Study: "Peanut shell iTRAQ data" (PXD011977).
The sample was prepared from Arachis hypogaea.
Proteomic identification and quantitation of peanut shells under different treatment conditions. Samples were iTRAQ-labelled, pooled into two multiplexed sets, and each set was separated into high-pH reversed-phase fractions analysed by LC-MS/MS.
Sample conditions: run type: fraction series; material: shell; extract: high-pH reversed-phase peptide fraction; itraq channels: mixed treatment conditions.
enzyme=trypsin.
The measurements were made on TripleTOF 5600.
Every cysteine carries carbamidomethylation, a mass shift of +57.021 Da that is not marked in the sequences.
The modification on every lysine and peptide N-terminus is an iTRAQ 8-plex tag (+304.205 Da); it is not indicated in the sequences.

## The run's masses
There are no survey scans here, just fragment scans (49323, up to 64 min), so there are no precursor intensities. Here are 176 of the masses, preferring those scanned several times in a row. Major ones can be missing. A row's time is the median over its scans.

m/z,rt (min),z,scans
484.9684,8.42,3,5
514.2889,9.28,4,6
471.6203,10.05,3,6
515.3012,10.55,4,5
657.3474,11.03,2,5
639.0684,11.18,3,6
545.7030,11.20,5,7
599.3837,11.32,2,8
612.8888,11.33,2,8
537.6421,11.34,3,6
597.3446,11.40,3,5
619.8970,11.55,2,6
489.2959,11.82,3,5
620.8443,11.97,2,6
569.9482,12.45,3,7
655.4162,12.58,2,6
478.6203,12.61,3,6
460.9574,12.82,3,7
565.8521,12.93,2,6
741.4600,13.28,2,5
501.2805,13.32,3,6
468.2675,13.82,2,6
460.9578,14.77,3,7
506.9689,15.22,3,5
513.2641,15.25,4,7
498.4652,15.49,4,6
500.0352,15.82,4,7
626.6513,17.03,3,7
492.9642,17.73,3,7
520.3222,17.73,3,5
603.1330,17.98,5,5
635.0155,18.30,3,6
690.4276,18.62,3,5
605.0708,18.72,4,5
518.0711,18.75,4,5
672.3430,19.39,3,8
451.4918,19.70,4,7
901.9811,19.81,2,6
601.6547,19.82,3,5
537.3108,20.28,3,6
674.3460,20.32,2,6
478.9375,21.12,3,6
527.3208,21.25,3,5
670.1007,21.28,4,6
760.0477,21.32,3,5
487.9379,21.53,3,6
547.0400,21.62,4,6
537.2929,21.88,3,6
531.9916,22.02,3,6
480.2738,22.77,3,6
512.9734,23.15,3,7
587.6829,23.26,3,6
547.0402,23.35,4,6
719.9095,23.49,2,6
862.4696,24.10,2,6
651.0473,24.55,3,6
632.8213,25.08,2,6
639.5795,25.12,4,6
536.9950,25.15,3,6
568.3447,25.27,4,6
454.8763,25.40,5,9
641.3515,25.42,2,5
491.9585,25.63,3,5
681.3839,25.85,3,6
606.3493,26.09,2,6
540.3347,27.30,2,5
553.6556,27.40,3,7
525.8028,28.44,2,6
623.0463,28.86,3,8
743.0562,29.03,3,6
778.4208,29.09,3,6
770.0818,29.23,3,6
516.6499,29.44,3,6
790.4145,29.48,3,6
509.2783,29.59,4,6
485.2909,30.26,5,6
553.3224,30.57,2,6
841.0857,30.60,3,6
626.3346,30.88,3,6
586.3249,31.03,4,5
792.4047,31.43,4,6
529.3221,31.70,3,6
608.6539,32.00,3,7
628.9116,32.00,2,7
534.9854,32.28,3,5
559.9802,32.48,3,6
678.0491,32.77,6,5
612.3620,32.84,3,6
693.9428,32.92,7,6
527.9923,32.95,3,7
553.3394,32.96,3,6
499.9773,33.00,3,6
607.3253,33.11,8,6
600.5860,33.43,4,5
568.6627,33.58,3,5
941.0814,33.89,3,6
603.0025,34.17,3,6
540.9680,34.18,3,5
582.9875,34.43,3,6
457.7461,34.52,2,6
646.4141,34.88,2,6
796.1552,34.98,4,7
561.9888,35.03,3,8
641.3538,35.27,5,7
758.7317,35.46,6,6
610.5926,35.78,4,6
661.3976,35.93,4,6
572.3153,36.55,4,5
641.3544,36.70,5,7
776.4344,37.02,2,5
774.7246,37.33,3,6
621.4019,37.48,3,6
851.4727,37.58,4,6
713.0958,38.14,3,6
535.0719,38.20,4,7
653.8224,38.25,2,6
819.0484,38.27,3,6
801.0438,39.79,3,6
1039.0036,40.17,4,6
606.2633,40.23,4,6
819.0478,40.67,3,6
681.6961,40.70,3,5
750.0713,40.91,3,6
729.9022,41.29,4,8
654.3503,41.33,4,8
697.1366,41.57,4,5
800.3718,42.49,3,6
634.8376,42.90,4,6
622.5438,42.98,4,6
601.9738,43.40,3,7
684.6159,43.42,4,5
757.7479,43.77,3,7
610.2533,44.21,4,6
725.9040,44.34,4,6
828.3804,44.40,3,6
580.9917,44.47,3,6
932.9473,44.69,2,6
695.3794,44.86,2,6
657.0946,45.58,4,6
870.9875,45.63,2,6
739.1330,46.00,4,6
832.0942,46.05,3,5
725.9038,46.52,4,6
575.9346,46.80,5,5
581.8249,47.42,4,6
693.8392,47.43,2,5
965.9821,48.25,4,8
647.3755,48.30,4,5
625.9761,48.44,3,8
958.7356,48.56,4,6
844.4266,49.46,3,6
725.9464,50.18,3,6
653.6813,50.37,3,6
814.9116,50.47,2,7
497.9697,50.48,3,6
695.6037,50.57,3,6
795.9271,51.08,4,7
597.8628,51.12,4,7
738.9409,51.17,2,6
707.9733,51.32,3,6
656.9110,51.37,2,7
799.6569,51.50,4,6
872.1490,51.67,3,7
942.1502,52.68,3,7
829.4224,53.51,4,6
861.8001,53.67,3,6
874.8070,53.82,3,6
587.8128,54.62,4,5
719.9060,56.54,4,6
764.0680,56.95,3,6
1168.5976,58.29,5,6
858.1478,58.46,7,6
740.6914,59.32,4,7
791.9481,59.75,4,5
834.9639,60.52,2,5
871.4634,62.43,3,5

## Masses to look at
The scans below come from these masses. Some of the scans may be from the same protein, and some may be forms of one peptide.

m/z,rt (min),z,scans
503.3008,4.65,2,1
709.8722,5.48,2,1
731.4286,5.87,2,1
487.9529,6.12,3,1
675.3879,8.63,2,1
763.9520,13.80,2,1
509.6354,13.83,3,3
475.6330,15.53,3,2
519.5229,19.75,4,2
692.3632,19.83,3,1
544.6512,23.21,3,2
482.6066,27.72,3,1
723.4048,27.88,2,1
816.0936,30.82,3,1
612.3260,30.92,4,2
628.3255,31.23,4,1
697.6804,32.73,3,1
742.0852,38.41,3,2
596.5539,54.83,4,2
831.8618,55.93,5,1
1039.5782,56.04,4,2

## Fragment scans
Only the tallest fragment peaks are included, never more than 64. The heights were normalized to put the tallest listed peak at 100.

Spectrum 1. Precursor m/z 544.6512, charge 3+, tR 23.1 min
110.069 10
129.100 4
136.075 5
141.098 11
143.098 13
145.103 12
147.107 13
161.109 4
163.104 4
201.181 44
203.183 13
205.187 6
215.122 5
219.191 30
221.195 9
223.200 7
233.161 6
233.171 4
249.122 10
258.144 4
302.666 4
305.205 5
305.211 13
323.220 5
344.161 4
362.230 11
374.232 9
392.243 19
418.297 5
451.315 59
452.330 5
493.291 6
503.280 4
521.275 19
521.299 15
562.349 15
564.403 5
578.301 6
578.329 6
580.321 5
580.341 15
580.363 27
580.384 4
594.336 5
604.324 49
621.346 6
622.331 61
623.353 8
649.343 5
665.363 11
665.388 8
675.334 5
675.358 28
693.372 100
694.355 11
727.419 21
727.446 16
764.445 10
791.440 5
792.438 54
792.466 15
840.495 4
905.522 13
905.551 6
Fragment annotation: 451.315: y1 | 580.363: y2 | 727.419: y3 | 392.243: b1 | 622.331: b3 | 693.372: b4 | 792.438: b5 | 905.522: b6 | 562.349: y2-18 | 503.280: b2-18 | 604.324: b3-18 | 675.358: b4-18 | 493.291: a2 | 594.336: a3 | 764.445: a5 | 305.211: intact tag
Plausible peptides:
  SETAVLFEK 0.99
From: alanine--glyoxylate transaminase (Ahy_B03g063470, A0A444ZX92)

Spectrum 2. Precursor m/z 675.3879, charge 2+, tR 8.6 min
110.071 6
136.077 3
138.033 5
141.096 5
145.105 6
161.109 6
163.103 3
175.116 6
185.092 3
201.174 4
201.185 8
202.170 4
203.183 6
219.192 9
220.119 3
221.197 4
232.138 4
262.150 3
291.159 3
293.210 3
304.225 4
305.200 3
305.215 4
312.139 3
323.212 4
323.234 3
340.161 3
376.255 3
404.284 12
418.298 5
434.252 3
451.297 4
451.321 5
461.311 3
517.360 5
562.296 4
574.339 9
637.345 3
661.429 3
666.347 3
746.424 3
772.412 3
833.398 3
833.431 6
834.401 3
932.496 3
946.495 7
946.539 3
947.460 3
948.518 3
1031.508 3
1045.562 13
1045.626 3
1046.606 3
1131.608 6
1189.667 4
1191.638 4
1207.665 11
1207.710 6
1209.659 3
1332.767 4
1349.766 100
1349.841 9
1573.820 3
Fragment annotation: 175.116: y1 | 232.138: y2 | 746.424: y7 | 932.496: y9 | 418.298: b1 | 946.539: b6 | 1349.766: p
Plausible peptides:
  LGELQTTAGR 0.50
  VLSAVGNTER 0.10
  anything else 0.40
Another sequence also explains some of the peaks.

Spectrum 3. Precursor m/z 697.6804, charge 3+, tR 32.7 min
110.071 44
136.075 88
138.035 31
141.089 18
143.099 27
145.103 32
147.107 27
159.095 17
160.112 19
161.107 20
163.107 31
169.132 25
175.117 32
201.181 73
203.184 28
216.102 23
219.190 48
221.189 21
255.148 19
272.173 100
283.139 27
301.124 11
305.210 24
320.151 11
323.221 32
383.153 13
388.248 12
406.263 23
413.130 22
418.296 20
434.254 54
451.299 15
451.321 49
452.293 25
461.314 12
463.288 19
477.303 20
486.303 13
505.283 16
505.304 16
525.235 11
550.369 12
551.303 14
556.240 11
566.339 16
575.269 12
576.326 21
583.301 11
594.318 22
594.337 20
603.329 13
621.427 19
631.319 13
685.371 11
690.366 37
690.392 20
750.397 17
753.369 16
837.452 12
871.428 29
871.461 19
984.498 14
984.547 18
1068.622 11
Fragment annotation: 175.117: y1 | 272.173: y2 | 406.263: b1 | 463.288: b2 | 594.318: b3 | 871.428: b5 | 984.498: b6 | 255.148: y2-17 | 110.071: imm(H) | 136.075: imm(Y)
Plausible peptides:
  TGMYNLYFIHCDPR 0.45
  anything else 0.55
From: Transmembrane proteinA (DS421_19g647730, A0A6B9V5M9), if the peptide is right

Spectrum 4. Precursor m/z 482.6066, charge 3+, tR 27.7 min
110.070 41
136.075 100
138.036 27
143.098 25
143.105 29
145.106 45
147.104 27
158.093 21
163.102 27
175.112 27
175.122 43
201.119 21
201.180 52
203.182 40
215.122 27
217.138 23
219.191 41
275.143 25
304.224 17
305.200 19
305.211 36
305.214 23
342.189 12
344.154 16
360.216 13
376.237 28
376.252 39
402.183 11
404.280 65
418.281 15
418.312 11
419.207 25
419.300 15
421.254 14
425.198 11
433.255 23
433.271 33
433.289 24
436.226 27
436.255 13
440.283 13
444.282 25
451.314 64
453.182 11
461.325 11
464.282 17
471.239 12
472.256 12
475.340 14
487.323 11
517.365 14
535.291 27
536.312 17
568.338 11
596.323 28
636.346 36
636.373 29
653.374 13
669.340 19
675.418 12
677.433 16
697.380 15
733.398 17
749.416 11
Fragment annotation: 175.122: y1 | 436.226: y3 | 535.291: y4 | 636.346: y5 | 749.416: y6 | 376.252: b1 | 433.271: b2 | 697.380: b4 | 158.093: y1-17 | 419.207: y3-17 | 568.338: a3 | 136.075: imm(Y) | 305.211: intact tag
Plausible peptides:
  AGYTLTVFNR 0.99
From: 3-hydroxyisobutyrate dehydrogenase-like 1, mitochondrial (Ahy_A03g014502, A0A445DY80)

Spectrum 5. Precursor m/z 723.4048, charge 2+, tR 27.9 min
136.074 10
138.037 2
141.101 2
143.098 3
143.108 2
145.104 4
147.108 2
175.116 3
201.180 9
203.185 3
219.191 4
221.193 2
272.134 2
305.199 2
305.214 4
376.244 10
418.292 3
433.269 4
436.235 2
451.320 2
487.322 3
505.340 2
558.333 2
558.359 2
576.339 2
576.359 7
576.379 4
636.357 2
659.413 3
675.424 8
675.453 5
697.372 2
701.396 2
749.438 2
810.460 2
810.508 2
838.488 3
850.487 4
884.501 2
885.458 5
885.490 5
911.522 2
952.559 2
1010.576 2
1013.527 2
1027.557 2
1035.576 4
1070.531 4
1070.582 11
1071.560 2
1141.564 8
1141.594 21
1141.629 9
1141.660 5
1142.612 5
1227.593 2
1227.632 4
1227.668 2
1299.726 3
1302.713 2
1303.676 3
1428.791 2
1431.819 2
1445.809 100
Same neutral mass as scan 4, in a different charge state and at about the same time. Recurring here: that scan's b1, b2, b4, y1, y3 and y5.
Fragment annotation: 175.116: y1 | 436.235: y3 | 636.357: y5 | 749.438: y6 | 850.487: y7 | 1013.527: y8 | 1070.582: y9 | 376.244: b1 | 433.269: b2 | 697.372: b4 | 810.460: b5 | 911.522: b6 | 1010.576: b7 | 272.134: y2-17 | 136.074: imm(Y) | 305.214: intact tag
Plausible peptides:
  AGYTLTVFNR 0.99
From: 3-hydroxyisobutyrate dehydrogenase-like 1, mitochondrial (Ahy_A03g014502, A0A445DY80)

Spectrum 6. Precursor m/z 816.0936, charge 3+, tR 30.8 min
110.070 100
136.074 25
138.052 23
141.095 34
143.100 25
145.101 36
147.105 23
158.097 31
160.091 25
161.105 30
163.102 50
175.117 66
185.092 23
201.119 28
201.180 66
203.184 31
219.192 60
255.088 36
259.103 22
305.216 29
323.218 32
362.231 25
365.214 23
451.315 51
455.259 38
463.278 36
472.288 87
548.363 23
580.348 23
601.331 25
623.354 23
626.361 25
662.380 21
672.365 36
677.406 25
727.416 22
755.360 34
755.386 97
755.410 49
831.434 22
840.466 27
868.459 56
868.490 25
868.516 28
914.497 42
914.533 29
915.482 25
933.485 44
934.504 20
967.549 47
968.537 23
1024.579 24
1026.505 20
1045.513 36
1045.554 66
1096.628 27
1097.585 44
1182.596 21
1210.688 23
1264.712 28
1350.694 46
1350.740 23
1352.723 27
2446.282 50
Fragment annotation: 175.117: y1 | 472.288: y4 | 601.331: y5 | 672.365: y6 | 914.497: y8 | 1045.554: y9 | 1182.596: y10 | 1350.694: y12 | 463.278: b2 | 755.386: b4 | 868.459: b5 | 967.549: b6 | 455.259: y4-17 | 110.070: imm(H) | 136.074: imm(Y)
Plausible peptides:
  TGYEIVEPAHMELAEPSIR 0.99
From: Sirohydrochlorin ferrochelatase (Ahy_B05g074514, A0A444YZ38)

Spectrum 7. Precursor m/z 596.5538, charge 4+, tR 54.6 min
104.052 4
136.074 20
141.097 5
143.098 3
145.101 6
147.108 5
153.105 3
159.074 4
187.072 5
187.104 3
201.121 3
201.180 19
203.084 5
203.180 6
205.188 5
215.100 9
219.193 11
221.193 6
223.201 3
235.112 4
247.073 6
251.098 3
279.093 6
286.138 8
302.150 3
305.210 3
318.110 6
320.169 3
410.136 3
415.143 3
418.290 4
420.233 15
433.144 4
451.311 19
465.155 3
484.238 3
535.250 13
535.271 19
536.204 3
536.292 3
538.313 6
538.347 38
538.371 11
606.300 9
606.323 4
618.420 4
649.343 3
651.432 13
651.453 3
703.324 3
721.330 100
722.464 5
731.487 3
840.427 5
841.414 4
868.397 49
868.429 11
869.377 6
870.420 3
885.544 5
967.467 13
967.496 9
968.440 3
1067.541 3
Fragment annotation: 451.311: y1 | 538.347: y2 | 651.432: y3 | 722.464: y4 | 885.544: y5 | 420.233: b1 | 535.271: b2 | 606.300: b3 | 721.330: b4 | 868.397: b5 | 967.467: b6 | 703.324: b4-18 | 187.072: internal DA | 201.121: internal IS | 203.084: internal AM | 215.100: internal VD | 247.073: internal MD | 286.138: internal VDA | 318.110: internal DAM | 410.136: internal MDY | 104.052: imm(M) | 136.074: imm(Y) | 305.210: intact tag
Plausible peptides:
  DDADFVVDAMDYAISK 0.99
From: alanine--glyoxylate transaminase (Ahy_B03g063470, A0A444ZX92)

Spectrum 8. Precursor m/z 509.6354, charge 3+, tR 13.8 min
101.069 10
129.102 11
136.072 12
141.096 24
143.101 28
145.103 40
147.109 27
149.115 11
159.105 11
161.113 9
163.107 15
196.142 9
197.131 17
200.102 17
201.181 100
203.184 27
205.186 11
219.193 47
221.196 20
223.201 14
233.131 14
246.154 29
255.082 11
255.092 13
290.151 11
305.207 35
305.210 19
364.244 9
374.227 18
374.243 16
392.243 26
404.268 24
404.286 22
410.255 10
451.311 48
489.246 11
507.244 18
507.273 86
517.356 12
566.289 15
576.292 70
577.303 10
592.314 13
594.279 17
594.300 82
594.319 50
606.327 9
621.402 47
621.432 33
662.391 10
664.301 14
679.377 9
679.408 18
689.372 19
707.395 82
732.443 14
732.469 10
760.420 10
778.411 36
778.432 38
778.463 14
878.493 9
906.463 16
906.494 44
Fragment annotation: 451.311: y1 | 621.432: y3 | 392.243: b1 | 507.273: b2 | 594.300: b3 | 707.395: b4 | 778.432: b5 | 906.494: b6 | 732.443: y4-17 | 576.292: b3-18 | 689.372: b4-18 | 760.420: b5-18 | 364.244: a1 | 878.493: a6
Plausible peptides:
  SN[Deamidated]SLAQLGK 0.99
From: Fructose-bisphosphate aldolase (Ahy_A03g016351, A0A445E302)

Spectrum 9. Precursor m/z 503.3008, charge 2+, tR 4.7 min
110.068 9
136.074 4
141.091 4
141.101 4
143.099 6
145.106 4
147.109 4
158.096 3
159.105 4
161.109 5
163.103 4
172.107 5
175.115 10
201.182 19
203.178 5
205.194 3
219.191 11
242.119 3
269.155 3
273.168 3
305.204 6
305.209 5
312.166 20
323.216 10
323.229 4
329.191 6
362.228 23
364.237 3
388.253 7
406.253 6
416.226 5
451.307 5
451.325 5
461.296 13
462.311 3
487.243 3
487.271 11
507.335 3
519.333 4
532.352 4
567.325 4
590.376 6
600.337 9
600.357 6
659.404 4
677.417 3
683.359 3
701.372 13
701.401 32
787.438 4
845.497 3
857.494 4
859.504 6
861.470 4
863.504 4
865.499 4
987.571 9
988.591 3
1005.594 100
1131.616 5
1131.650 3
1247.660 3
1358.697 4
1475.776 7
Fragment annotation: 175.115: y1 | 329.191: y3 | 416.226: y4 | 487.271: y5 | 600.337: y6 | 406.253: b1 | 519.333: b2 | 590.376: b3 | 677.417: b4 | 312.166: y3-17 | 659.404: b4-18 | 1005.594: p | 305.209: intact tag
Plausible peptides:
  TIASPGR 0.90
From: Fructose-bisphosphate aldolase (Ahy_A03g016351, A0A445E302)

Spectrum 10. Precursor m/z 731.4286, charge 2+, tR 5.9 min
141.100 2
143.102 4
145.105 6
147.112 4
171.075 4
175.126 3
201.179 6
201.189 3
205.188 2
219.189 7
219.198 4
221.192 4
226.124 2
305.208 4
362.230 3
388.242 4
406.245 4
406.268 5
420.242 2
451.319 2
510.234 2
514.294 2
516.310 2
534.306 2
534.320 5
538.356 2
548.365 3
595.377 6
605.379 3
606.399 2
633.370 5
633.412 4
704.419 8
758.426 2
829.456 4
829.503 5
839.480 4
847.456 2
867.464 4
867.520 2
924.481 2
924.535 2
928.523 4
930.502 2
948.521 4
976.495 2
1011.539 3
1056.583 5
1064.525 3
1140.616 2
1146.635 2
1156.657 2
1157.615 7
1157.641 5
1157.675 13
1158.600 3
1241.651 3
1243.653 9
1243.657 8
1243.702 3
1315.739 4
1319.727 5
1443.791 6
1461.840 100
Fragment annotation: 451.319: y1 | 538.356: y2 | 595.377: y3 | 758.426: y4 | 829.456: y5 | 928.523: y6 | 1056.583: y7 | 406.268: b1 | 534.320: b2 | 704.419: b4 | 1011.539: b7 | 516.310: b2-18 | 1461.840: p
Plausible peptides:
  TQVAYGSK 0.90
From: Sedoheptulose-1,7-bisphosphatase, chloroplastic (Ahy_A07g032659, A0A445C7I8)

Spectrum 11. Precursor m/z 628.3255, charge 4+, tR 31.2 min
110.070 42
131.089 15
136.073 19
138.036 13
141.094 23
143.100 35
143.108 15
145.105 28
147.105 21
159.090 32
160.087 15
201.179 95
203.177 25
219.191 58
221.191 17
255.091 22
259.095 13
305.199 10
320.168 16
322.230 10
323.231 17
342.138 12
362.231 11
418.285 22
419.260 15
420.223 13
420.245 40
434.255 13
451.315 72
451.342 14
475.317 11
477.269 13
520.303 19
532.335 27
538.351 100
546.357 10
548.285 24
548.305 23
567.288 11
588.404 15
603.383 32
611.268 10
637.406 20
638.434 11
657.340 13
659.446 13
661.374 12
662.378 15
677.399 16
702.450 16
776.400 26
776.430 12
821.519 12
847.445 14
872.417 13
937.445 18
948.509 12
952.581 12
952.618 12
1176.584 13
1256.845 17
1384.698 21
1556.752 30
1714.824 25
Fragment annotation: 451.315: y1 | 538.351: y2 | 637.406: y3 | 420.245: b1 | 477.269: b2 | 548.305: b3 | 661.374: b4 | 776.400: b5 | 847.445: b6 | 948.509: b7 | 1176.584: b9 | 657.340: b10^2 | 1384.698: b11 | 1556.752: b13 | 937.445: b15^2 | 520.303: a3 | 110.070: imm(H) | 159.090: imm(W)
Plausible peptides:
  DGAIDATLDHAN[Deamidated]GWMVSK 0.85
  anything else 0.15
From: PCI domain-containing protein (Ahy_A07g034732, A0A445CCK0)

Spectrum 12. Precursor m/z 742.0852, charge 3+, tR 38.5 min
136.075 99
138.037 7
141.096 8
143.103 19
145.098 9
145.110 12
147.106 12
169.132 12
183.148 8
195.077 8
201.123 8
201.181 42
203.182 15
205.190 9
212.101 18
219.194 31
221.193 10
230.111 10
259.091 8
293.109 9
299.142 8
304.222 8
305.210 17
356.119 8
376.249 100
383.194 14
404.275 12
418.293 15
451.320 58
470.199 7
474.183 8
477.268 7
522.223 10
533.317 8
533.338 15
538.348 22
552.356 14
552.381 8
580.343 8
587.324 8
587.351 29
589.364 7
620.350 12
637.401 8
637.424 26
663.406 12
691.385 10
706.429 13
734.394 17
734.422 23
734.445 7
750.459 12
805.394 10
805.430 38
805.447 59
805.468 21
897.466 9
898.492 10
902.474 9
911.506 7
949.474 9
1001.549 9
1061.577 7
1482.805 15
Fragment annotation: 451.320: y1 | 538.348: y2 | 637.424: y3 | 418.293: b1 | 533.317: b2 | 620.350: b3 | 691.385: b4 | 805.430: b5 | 902.474: b6 | 1001.549: b7 | 305.210: intact tag
Plausible peptides:
  LN[Deamidated]SANPVADAESIVSK 0.99
From: PCI domain-containing protein (Ahy_A07g034732, A0A445CCK0)

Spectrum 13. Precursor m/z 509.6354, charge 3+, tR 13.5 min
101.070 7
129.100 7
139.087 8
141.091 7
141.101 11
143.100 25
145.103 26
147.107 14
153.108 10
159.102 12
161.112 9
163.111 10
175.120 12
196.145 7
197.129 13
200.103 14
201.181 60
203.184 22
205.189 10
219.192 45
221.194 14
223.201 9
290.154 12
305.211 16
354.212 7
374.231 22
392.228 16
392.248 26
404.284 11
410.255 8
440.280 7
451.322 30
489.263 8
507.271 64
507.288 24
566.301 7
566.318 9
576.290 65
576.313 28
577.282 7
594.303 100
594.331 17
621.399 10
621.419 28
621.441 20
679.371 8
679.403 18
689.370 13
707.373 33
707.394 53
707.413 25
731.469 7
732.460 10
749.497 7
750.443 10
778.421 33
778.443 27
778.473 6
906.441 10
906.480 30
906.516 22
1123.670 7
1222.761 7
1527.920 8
The same precursor as scan 8 and at about the same time. The peaks in common include scan 8's b1, b2, b3, b4, b5, b6, y1 and y3.
Fragment annotation: 451.322: y1 | 621.419: y3 | 749.497: y4 | 392.248: b1 | 507.271: b2 | 594.303: b3 | 707.394: b4 | 778.421: b5 | 906.480: b6 | 731.469: y4-18 | 732.460: y4-17 | 489.263: b2-18 | 576.290: b3-18 | 577.282: b3-17 | 689.370: b4-18 | 566.301: a3 | 101.070: imm(Q) | 305.211: intact tag
Plausible peptides:
  SN[Deamidated]SLAQLGK 0.99
From: Fructose-bisphosphate aldolase (Ahy_A03g016351, A0A445E302)

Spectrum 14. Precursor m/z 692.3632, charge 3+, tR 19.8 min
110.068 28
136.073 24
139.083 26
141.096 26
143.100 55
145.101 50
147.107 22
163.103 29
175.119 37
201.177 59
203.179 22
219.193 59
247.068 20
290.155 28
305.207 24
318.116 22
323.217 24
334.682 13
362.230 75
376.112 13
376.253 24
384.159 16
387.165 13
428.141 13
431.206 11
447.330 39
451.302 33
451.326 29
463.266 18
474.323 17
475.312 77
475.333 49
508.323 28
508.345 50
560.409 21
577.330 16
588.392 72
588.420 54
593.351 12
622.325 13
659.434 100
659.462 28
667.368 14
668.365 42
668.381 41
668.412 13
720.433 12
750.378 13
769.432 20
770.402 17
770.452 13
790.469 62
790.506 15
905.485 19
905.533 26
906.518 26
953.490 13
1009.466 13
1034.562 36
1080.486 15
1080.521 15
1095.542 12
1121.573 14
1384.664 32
Fragment annotation: 451.326: y1 | 508.345: y2 | 668.365: y3 | 334.682: y3^2 | 769.432: y4 | 362.230: b1 | 475.312: b2 | 588.392: b3 | 659.434: b4 | 790.469: b5 | 905.485: b6 | 1034.562: b7 | 1121.573: b8 | 447.330: a2 | 560.409: a3 | 376.112: internal MDE
Plausible peptides:
  GILAMDESNATCGK 0.99
From: Fructose-bisphosphate aldolase (Ahy_A03g016351, A0A445E302)

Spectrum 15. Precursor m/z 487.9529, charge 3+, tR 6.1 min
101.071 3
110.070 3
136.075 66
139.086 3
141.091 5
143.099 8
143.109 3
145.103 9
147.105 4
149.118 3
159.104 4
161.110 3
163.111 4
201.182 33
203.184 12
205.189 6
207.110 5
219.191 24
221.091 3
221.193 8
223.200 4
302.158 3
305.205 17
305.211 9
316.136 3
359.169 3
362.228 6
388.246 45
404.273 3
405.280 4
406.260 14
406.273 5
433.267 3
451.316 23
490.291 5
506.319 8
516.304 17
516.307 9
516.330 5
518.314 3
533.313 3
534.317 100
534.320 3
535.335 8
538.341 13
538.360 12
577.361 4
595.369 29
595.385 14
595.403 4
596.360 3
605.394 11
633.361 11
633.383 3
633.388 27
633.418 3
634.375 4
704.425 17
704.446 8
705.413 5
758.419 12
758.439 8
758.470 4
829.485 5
The same neutral mass as scan 10, at another charge and at about the same time. Recurring here: scan 10's b1, b2, b4, y1, y3 and y4.
Fragment annotation: 451.316: y1 | 538.341: y2 | 595.369: y3 | 758.439: y4 | 829.485: y5 | 406.260: b1 | 534.320: b2 | 633.388: b3 | 704.425: b4 | 577.361: y3-18 | 516.307: b2-18 | 506.319: a2 | 605.394: a3 | 101.071: imm(Q) | 136.075: imm(Y) | 305.211: intact tag
Plausible peptides:
  TQVAYGSK 0.99
From: Sedoheptulose-1,7-bisphosphatase, chloroplastic (Ahy_A07g032659, A0A445C7I8)

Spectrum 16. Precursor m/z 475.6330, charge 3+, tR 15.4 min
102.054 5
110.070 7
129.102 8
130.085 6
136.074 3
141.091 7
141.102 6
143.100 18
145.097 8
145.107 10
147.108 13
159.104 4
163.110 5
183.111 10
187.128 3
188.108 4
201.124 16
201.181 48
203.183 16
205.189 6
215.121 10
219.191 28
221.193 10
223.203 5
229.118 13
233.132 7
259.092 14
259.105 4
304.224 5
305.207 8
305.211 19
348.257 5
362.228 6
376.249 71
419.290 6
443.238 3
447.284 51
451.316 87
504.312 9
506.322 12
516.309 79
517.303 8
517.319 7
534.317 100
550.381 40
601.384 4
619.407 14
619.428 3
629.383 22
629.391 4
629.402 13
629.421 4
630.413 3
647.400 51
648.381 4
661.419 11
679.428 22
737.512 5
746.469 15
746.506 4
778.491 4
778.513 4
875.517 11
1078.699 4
Fragment annotation: 451.316: y1 | 550.381: y2 | 679.428: y3 | 778.491: y4 | 376.249: b1 | 447.284: b2 | 534.317: b3 | 647.400: b4 | 746.469: b5 | 875.517: b6 | 661.419: y3-18 | 516.309: b3-18 | 629.391: b4-18 | 348.257: a1 | 419.290: a2 | 506.322: a3 | 619.407: a4 | 183.111: internal SI-18 | 201.124: internal SI | 229.118: internal VE | 102.054: imm(E) | 305.211: intact tag
Plausible peptides:
  AASIVEVK 0.99
From: Isomerase (Ahy_B06g079995, A0A444YGX7)

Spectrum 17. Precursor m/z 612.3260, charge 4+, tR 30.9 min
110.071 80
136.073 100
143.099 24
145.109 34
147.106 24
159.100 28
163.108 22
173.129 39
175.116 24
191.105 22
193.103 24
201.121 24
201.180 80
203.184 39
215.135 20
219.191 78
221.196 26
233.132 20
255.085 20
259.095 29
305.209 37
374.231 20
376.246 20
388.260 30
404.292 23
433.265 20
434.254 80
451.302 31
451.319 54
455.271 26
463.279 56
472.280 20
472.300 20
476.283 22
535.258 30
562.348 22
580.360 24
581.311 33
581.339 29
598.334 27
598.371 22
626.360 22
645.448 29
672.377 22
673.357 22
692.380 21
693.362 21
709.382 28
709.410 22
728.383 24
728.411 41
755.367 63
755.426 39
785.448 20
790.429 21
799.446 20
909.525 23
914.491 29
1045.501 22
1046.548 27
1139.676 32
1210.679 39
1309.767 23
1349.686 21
The same neutral mass as scan 6, at another charge and at about the same time. Recurring here: that scan's b2, y1, y4, y6 and y8.
Fragment annotation: 175.116: y1 | 472.280: y4 | 672.377: y6 | 785.448: y7 | 914.491: y8 | 463.279: b2 | 110.071: imm(H) | 136.073: imm(Y) | 305.209: intact tag
Plausible peptides:
  TGYEIVEPAHMELAEPSIR 0.60
  anything else 0.40
From: Sirohydrochlorin ferrochelatase (Ahy_B05g074514, A0A444YZ38), if the peptide is right

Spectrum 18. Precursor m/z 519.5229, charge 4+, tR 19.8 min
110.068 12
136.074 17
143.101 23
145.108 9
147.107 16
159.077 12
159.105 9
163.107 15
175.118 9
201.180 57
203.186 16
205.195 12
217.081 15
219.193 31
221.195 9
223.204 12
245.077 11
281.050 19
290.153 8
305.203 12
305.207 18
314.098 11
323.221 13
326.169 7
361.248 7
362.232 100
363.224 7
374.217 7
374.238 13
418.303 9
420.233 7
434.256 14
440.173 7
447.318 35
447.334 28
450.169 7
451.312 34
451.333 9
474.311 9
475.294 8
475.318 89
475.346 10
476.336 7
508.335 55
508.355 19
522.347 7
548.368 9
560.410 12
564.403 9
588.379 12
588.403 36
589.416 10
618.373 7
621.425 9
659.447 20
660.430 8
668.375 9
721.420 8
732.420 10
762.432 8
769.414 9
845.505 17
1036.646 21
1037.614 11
The same neutral mass as scan 14, in a different charge state and at about the same time. Shared peaks include that scan's b1, b2, b3, b4, y2, y3 and y4.
Fragment annotation: 451.312: y1 | 508.335: y2 | 668.375: y3 | 769.414: y4 | 362.232: b1 | 475.318: b2 | 588.403: b3 | 659.447: b4 | 326.169: y3-17^2 | 447.318: a2 | 560.410: a3
Plausible peptides:
  GILAMDESNATCGK 0.99
From: Fructose-bisphosphate aldolase (Ahy_A03g016351, A0A445E302)

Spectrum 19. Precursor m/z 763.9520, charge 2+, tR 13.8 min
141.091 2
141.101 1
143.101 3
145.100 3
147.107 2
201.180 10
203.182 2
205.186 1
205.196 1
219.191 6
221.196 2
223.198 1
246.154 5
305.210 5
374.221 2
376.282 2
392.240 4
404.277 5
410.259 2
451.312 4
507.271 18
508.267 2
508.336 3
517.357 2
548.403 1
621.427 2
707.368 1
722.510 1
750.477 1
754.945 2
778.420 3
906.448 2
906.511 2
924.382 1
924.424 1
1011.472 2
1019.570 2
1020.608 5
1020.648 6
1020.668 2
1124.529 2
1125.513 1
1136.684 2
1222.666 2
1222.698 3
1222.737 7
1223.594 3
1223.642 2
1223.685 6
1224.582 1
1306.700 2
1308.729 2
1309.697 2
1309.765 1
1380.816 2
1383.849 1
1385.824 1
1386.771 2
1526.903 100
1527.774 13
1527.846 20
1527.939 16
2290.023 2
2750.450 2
The same neutral mass as scan 8, in a different charge state and at about the same time. Shared peaks include that scan's b1, b2, b5, y1 and y3.
Fragment annotation: 451.312: y1 | 508.336: y2 | 621.427: y3 | 1020.648: y7 | 392.240: b1 | 507.271: b2 | 778.420: b5 | 1019.570: b7 | 754.945: p-18^2 | 1526.903: p | 305.210: intact tag
Plausible peptides:
  SN[Deamidated]SLAQLGK 0.75
  anything else 0.25
From: Fructose-bisphosphate aldolase (Ahy_A03g016351, A0A445E302), if the peptide is right

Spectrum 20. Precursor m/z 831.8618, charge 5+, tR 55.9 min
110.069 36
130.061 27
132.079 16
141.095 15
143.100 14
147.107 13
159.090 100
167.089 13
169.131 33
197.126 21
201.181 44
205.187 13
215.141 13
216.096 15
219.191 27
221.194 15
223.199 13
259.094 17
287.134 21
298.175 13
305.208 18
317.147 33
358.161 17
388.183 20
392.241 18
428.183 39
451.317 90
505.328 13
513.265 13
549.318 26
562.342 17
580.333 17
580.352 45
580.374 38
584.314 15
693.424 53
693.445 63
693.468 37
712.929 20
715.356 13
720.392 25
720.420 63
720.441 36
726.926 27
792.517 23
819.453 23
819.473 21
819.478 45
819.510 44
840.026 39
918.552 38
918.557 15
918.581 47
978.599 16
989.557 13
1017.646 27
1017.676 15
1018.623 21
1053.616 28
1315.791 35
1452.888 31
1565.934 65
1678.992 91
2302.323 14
Fragment annotation: 451.317: y1 | 580.352: y2 | 693.445: y3 | 792.517: y4 | 978.599: y5 | 392.241: b1 | 505.328: b2 | 720.420: b4 | 819.478: b5 | 918.557: b6 | 1315.791: b11 | 726.926: b12^2 | 1565.934: b13 | 1678.992: b14 | 840.026: b14^2 | 989.557: b17^2 | 1053.616: b18^2 | 2302.323: b20 | 562.342: y2-18 | 215.141: internal LT | 216.096: internal TN | 287.134: internal SQA | 298.175: internal LPS | 317.147: internal TSQ | 358.161: internal IED | 388.183: internal TSQA | 513.265: internal PVTSQ | 110.069: imm(H) | 159.090: imm(W)
Plausible peptides:
  SLTNVVVLGAGHLLPSDQPVTSQAMIEDWVLEK 0.99
From: Carboxypeptidase (Ahy_B04g070117, A0A444ZEZ9)

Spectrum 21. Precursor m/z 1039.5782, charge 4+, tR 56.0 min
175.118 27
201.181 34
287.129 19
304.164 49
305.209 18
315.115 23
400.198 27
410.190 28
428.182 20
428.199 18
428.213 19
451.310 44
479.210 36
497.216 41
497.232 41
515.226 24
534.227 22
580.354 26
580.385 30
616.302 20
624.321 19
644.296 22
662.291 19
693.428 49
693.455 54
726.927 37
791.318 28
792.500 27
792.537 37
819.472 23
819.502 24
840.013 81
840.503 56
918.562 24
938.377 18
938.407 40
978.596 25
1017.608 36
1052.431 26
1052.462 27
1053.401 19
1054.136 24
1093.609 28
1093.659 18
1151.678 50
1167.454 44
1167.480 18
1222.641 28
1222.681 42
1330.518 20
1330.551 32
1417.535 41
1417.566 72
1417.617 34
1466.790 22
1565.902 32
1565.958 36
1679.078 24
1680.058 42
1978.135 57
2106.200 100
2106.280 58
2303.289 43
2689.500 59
Same neutral mass as scan 20, at another charge and at about the same time. The peaks in common include scan 20's b12^2, b13, b14^2, y1, y2, y3, y4 and y5.
Fragment annotation: 451.310: y1 | 580.354: y2 | 693.455: y3 | 792.500: y4 | 978.596: y5 | 1093.609: y6 | 1222.681: y7 | 1466.790: y9 | 819.502: b5 | 918.562: b6 | 1017.608: b7 | 726.927: b12^2 | 1565.958: b13 | 840.013: b14^2 | 1978.135: b17 | 2106.200: b18 | 1151.678: b20^2 | 2689.500: b24 | 428.182: internal PSDQ
Plausible peptides:
  SLTNVVVLGAGHLLPSDQPVTSQAMIEDWVLEK 0.99
From: Carboxypeptidase (Ahy_B04g070117, A0A444ZEZ9)

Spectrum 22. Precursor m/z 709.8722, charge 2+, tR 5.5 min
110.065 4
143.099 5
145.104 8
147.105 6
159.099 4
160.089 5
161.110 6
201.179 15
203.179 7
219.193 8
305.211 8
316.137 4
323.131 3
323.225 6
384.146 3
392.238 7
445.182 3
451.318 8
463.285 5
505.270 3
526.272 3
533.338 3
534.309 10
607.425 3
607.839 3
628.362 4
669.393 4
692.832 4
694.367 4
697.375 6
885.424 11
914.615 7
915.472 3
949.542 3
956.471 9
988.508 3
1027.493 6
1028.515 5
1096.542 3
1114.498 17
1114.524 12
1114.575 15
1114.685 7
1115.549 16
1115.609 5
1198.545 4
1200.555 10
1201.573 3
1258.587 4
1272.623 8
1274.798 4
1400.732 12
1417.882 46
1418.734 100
Fragment annotation: 885.424: y7 | 956.471: y8 | 1027.493: y9 | 392.238: b1 | 463.285: b2 | 534.309: b3 | 697.375: b4 | 988.508: b6 | 1418.734: p | 305.211: intact tag
Plausible peptides:
  SAAYYQQGAR 0.90
From: Fructose-bisphosphate aldolase (Ahy_A03g016351, A0A445E302)

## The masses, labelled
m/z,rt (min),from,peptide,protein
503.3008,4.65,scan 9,TIASPGR,Fructose-bisphosphate aldolase (A0A445E302)
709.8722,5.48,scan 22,SAAYYQQGAR,Fructose-bisphosphate aldolase (A0A445E302)
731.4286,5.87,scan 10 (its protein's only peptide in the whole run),TQVAYGSK,"Sedoheptulose-1,7-bisphosphatase, chloroplastic (A0A445C7I8) (rests on one peptide)"
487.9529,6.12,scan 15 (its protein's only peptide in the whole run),TQVAYGSK,"Sedoheptulose-1,7-bisphosphatase, chloroplastic (A0A445C7I8) (rests on one peptide)"
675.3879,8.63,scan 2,LGELQTTAGR (uncertain),-
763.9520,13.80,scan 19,SN[Deamidated]SLAQLGK (uncertain),"Fructose-bisphosphate aldolase (A0A445E302), if the peptide is right"
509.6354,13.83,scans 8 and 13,SN[Deamidated]SLAQLGK,Fructose-bisphosphate aldolase (A0A445E302)
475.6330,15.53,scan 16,AASIVEVK,Isomerase (A0A444YGX7)
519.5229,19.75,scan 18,GILAMDESNATCGK,Fructose-bisphosphate aldolase (A0A445E302)
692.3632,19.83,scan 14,GILAMDESNATCGK,Fructose-bisphosphate aldolase (A0A445E302)
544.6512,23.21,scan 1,SETAVLFEK,alanine--glyoxylate transaminase (A0A444ZX92)
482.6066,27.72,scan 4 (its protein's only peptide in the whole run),AGYTLTVFNR,"3-hydroxyisobutyrate dehydrogenase-like 1, mitochondrial (A0A445DY80) (rests on one peptide)"
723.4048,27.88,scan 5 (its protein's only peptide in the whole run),AGYTLTVFNR,"3-hydroxyisobutyrate dehydrogenase-like 1, mitochondrial (A0A445DY80) (rests on one peptide)"
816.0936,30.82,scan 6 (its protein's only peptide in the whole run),TGYEIVEPAHMELAEPSIR,Sirohydrochlorin ferrochelatase (A0A444YZ38) (rests on one peptide)
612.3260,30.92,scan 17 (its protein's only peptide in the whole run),TGYEIVEPAHMELAEPSIR (uncertain),"Sirohydrochlorin ferrochelatase (A0A444YZ38), if the peptide is right (rests on one peptide)"
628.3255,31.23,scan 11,DGAIDATLDHAN[Deamidated]GWMVSK,PCI domain-containing protein (A0A445CCK0)
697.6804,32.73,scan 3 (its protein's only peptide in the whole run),TGMYNLYFIHCDPR (only a guess),"Transmembrane proteinA (A0A6B9V5M9), if the peptide is right (rests on one peptide)"
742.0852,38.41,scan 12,LN[Deamidated]SANPVADAESIVSK,PCI domain-containing protein (A0A445CCK0)
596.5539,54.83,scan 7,DDADFVVDAMDYAISK,alanine--glyoxylate transaminase (A0A444ZX92)
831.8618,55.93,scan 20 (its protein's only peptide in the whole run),SLTNVVVLGAGHLLPSDQPVTSQAMIEDWVLEK,Carboxypeptidase (A0A444ZEZ9) (rests on one peptide)
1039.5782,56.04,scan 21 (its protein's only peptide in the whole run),SLTNVVVLGAGHLLPSDQPVTSQAMIEDWVLEK,Carboxypeptidase (A0A444ZEZ9) (rests on one peptide)

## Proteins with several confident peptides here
- Scans 1 and 7: 2 peptides of alanine--glyoxylate transaminase (Ahy_B03g063470, A0A444ZX92). These scans cover residues 425-433 and 462-477 of its 478 residues.
- Scans 8, 9, 13, 14, 18 and 22: 4 peptides of Fructose-bisphosphate aldolase (Ahy_A03g016351, A0A445E302). These scans cover residues 63-83, 175-184 and 371-379 of its 400 residues. Scan 19 may belong here too.
- Scans 11 and 12: 2 peptides of PCI domain-containing protein (Ahy_A07g034732, A0A445CCK0). These scans cover residues 380-395 and 399-416 of its 487 residues.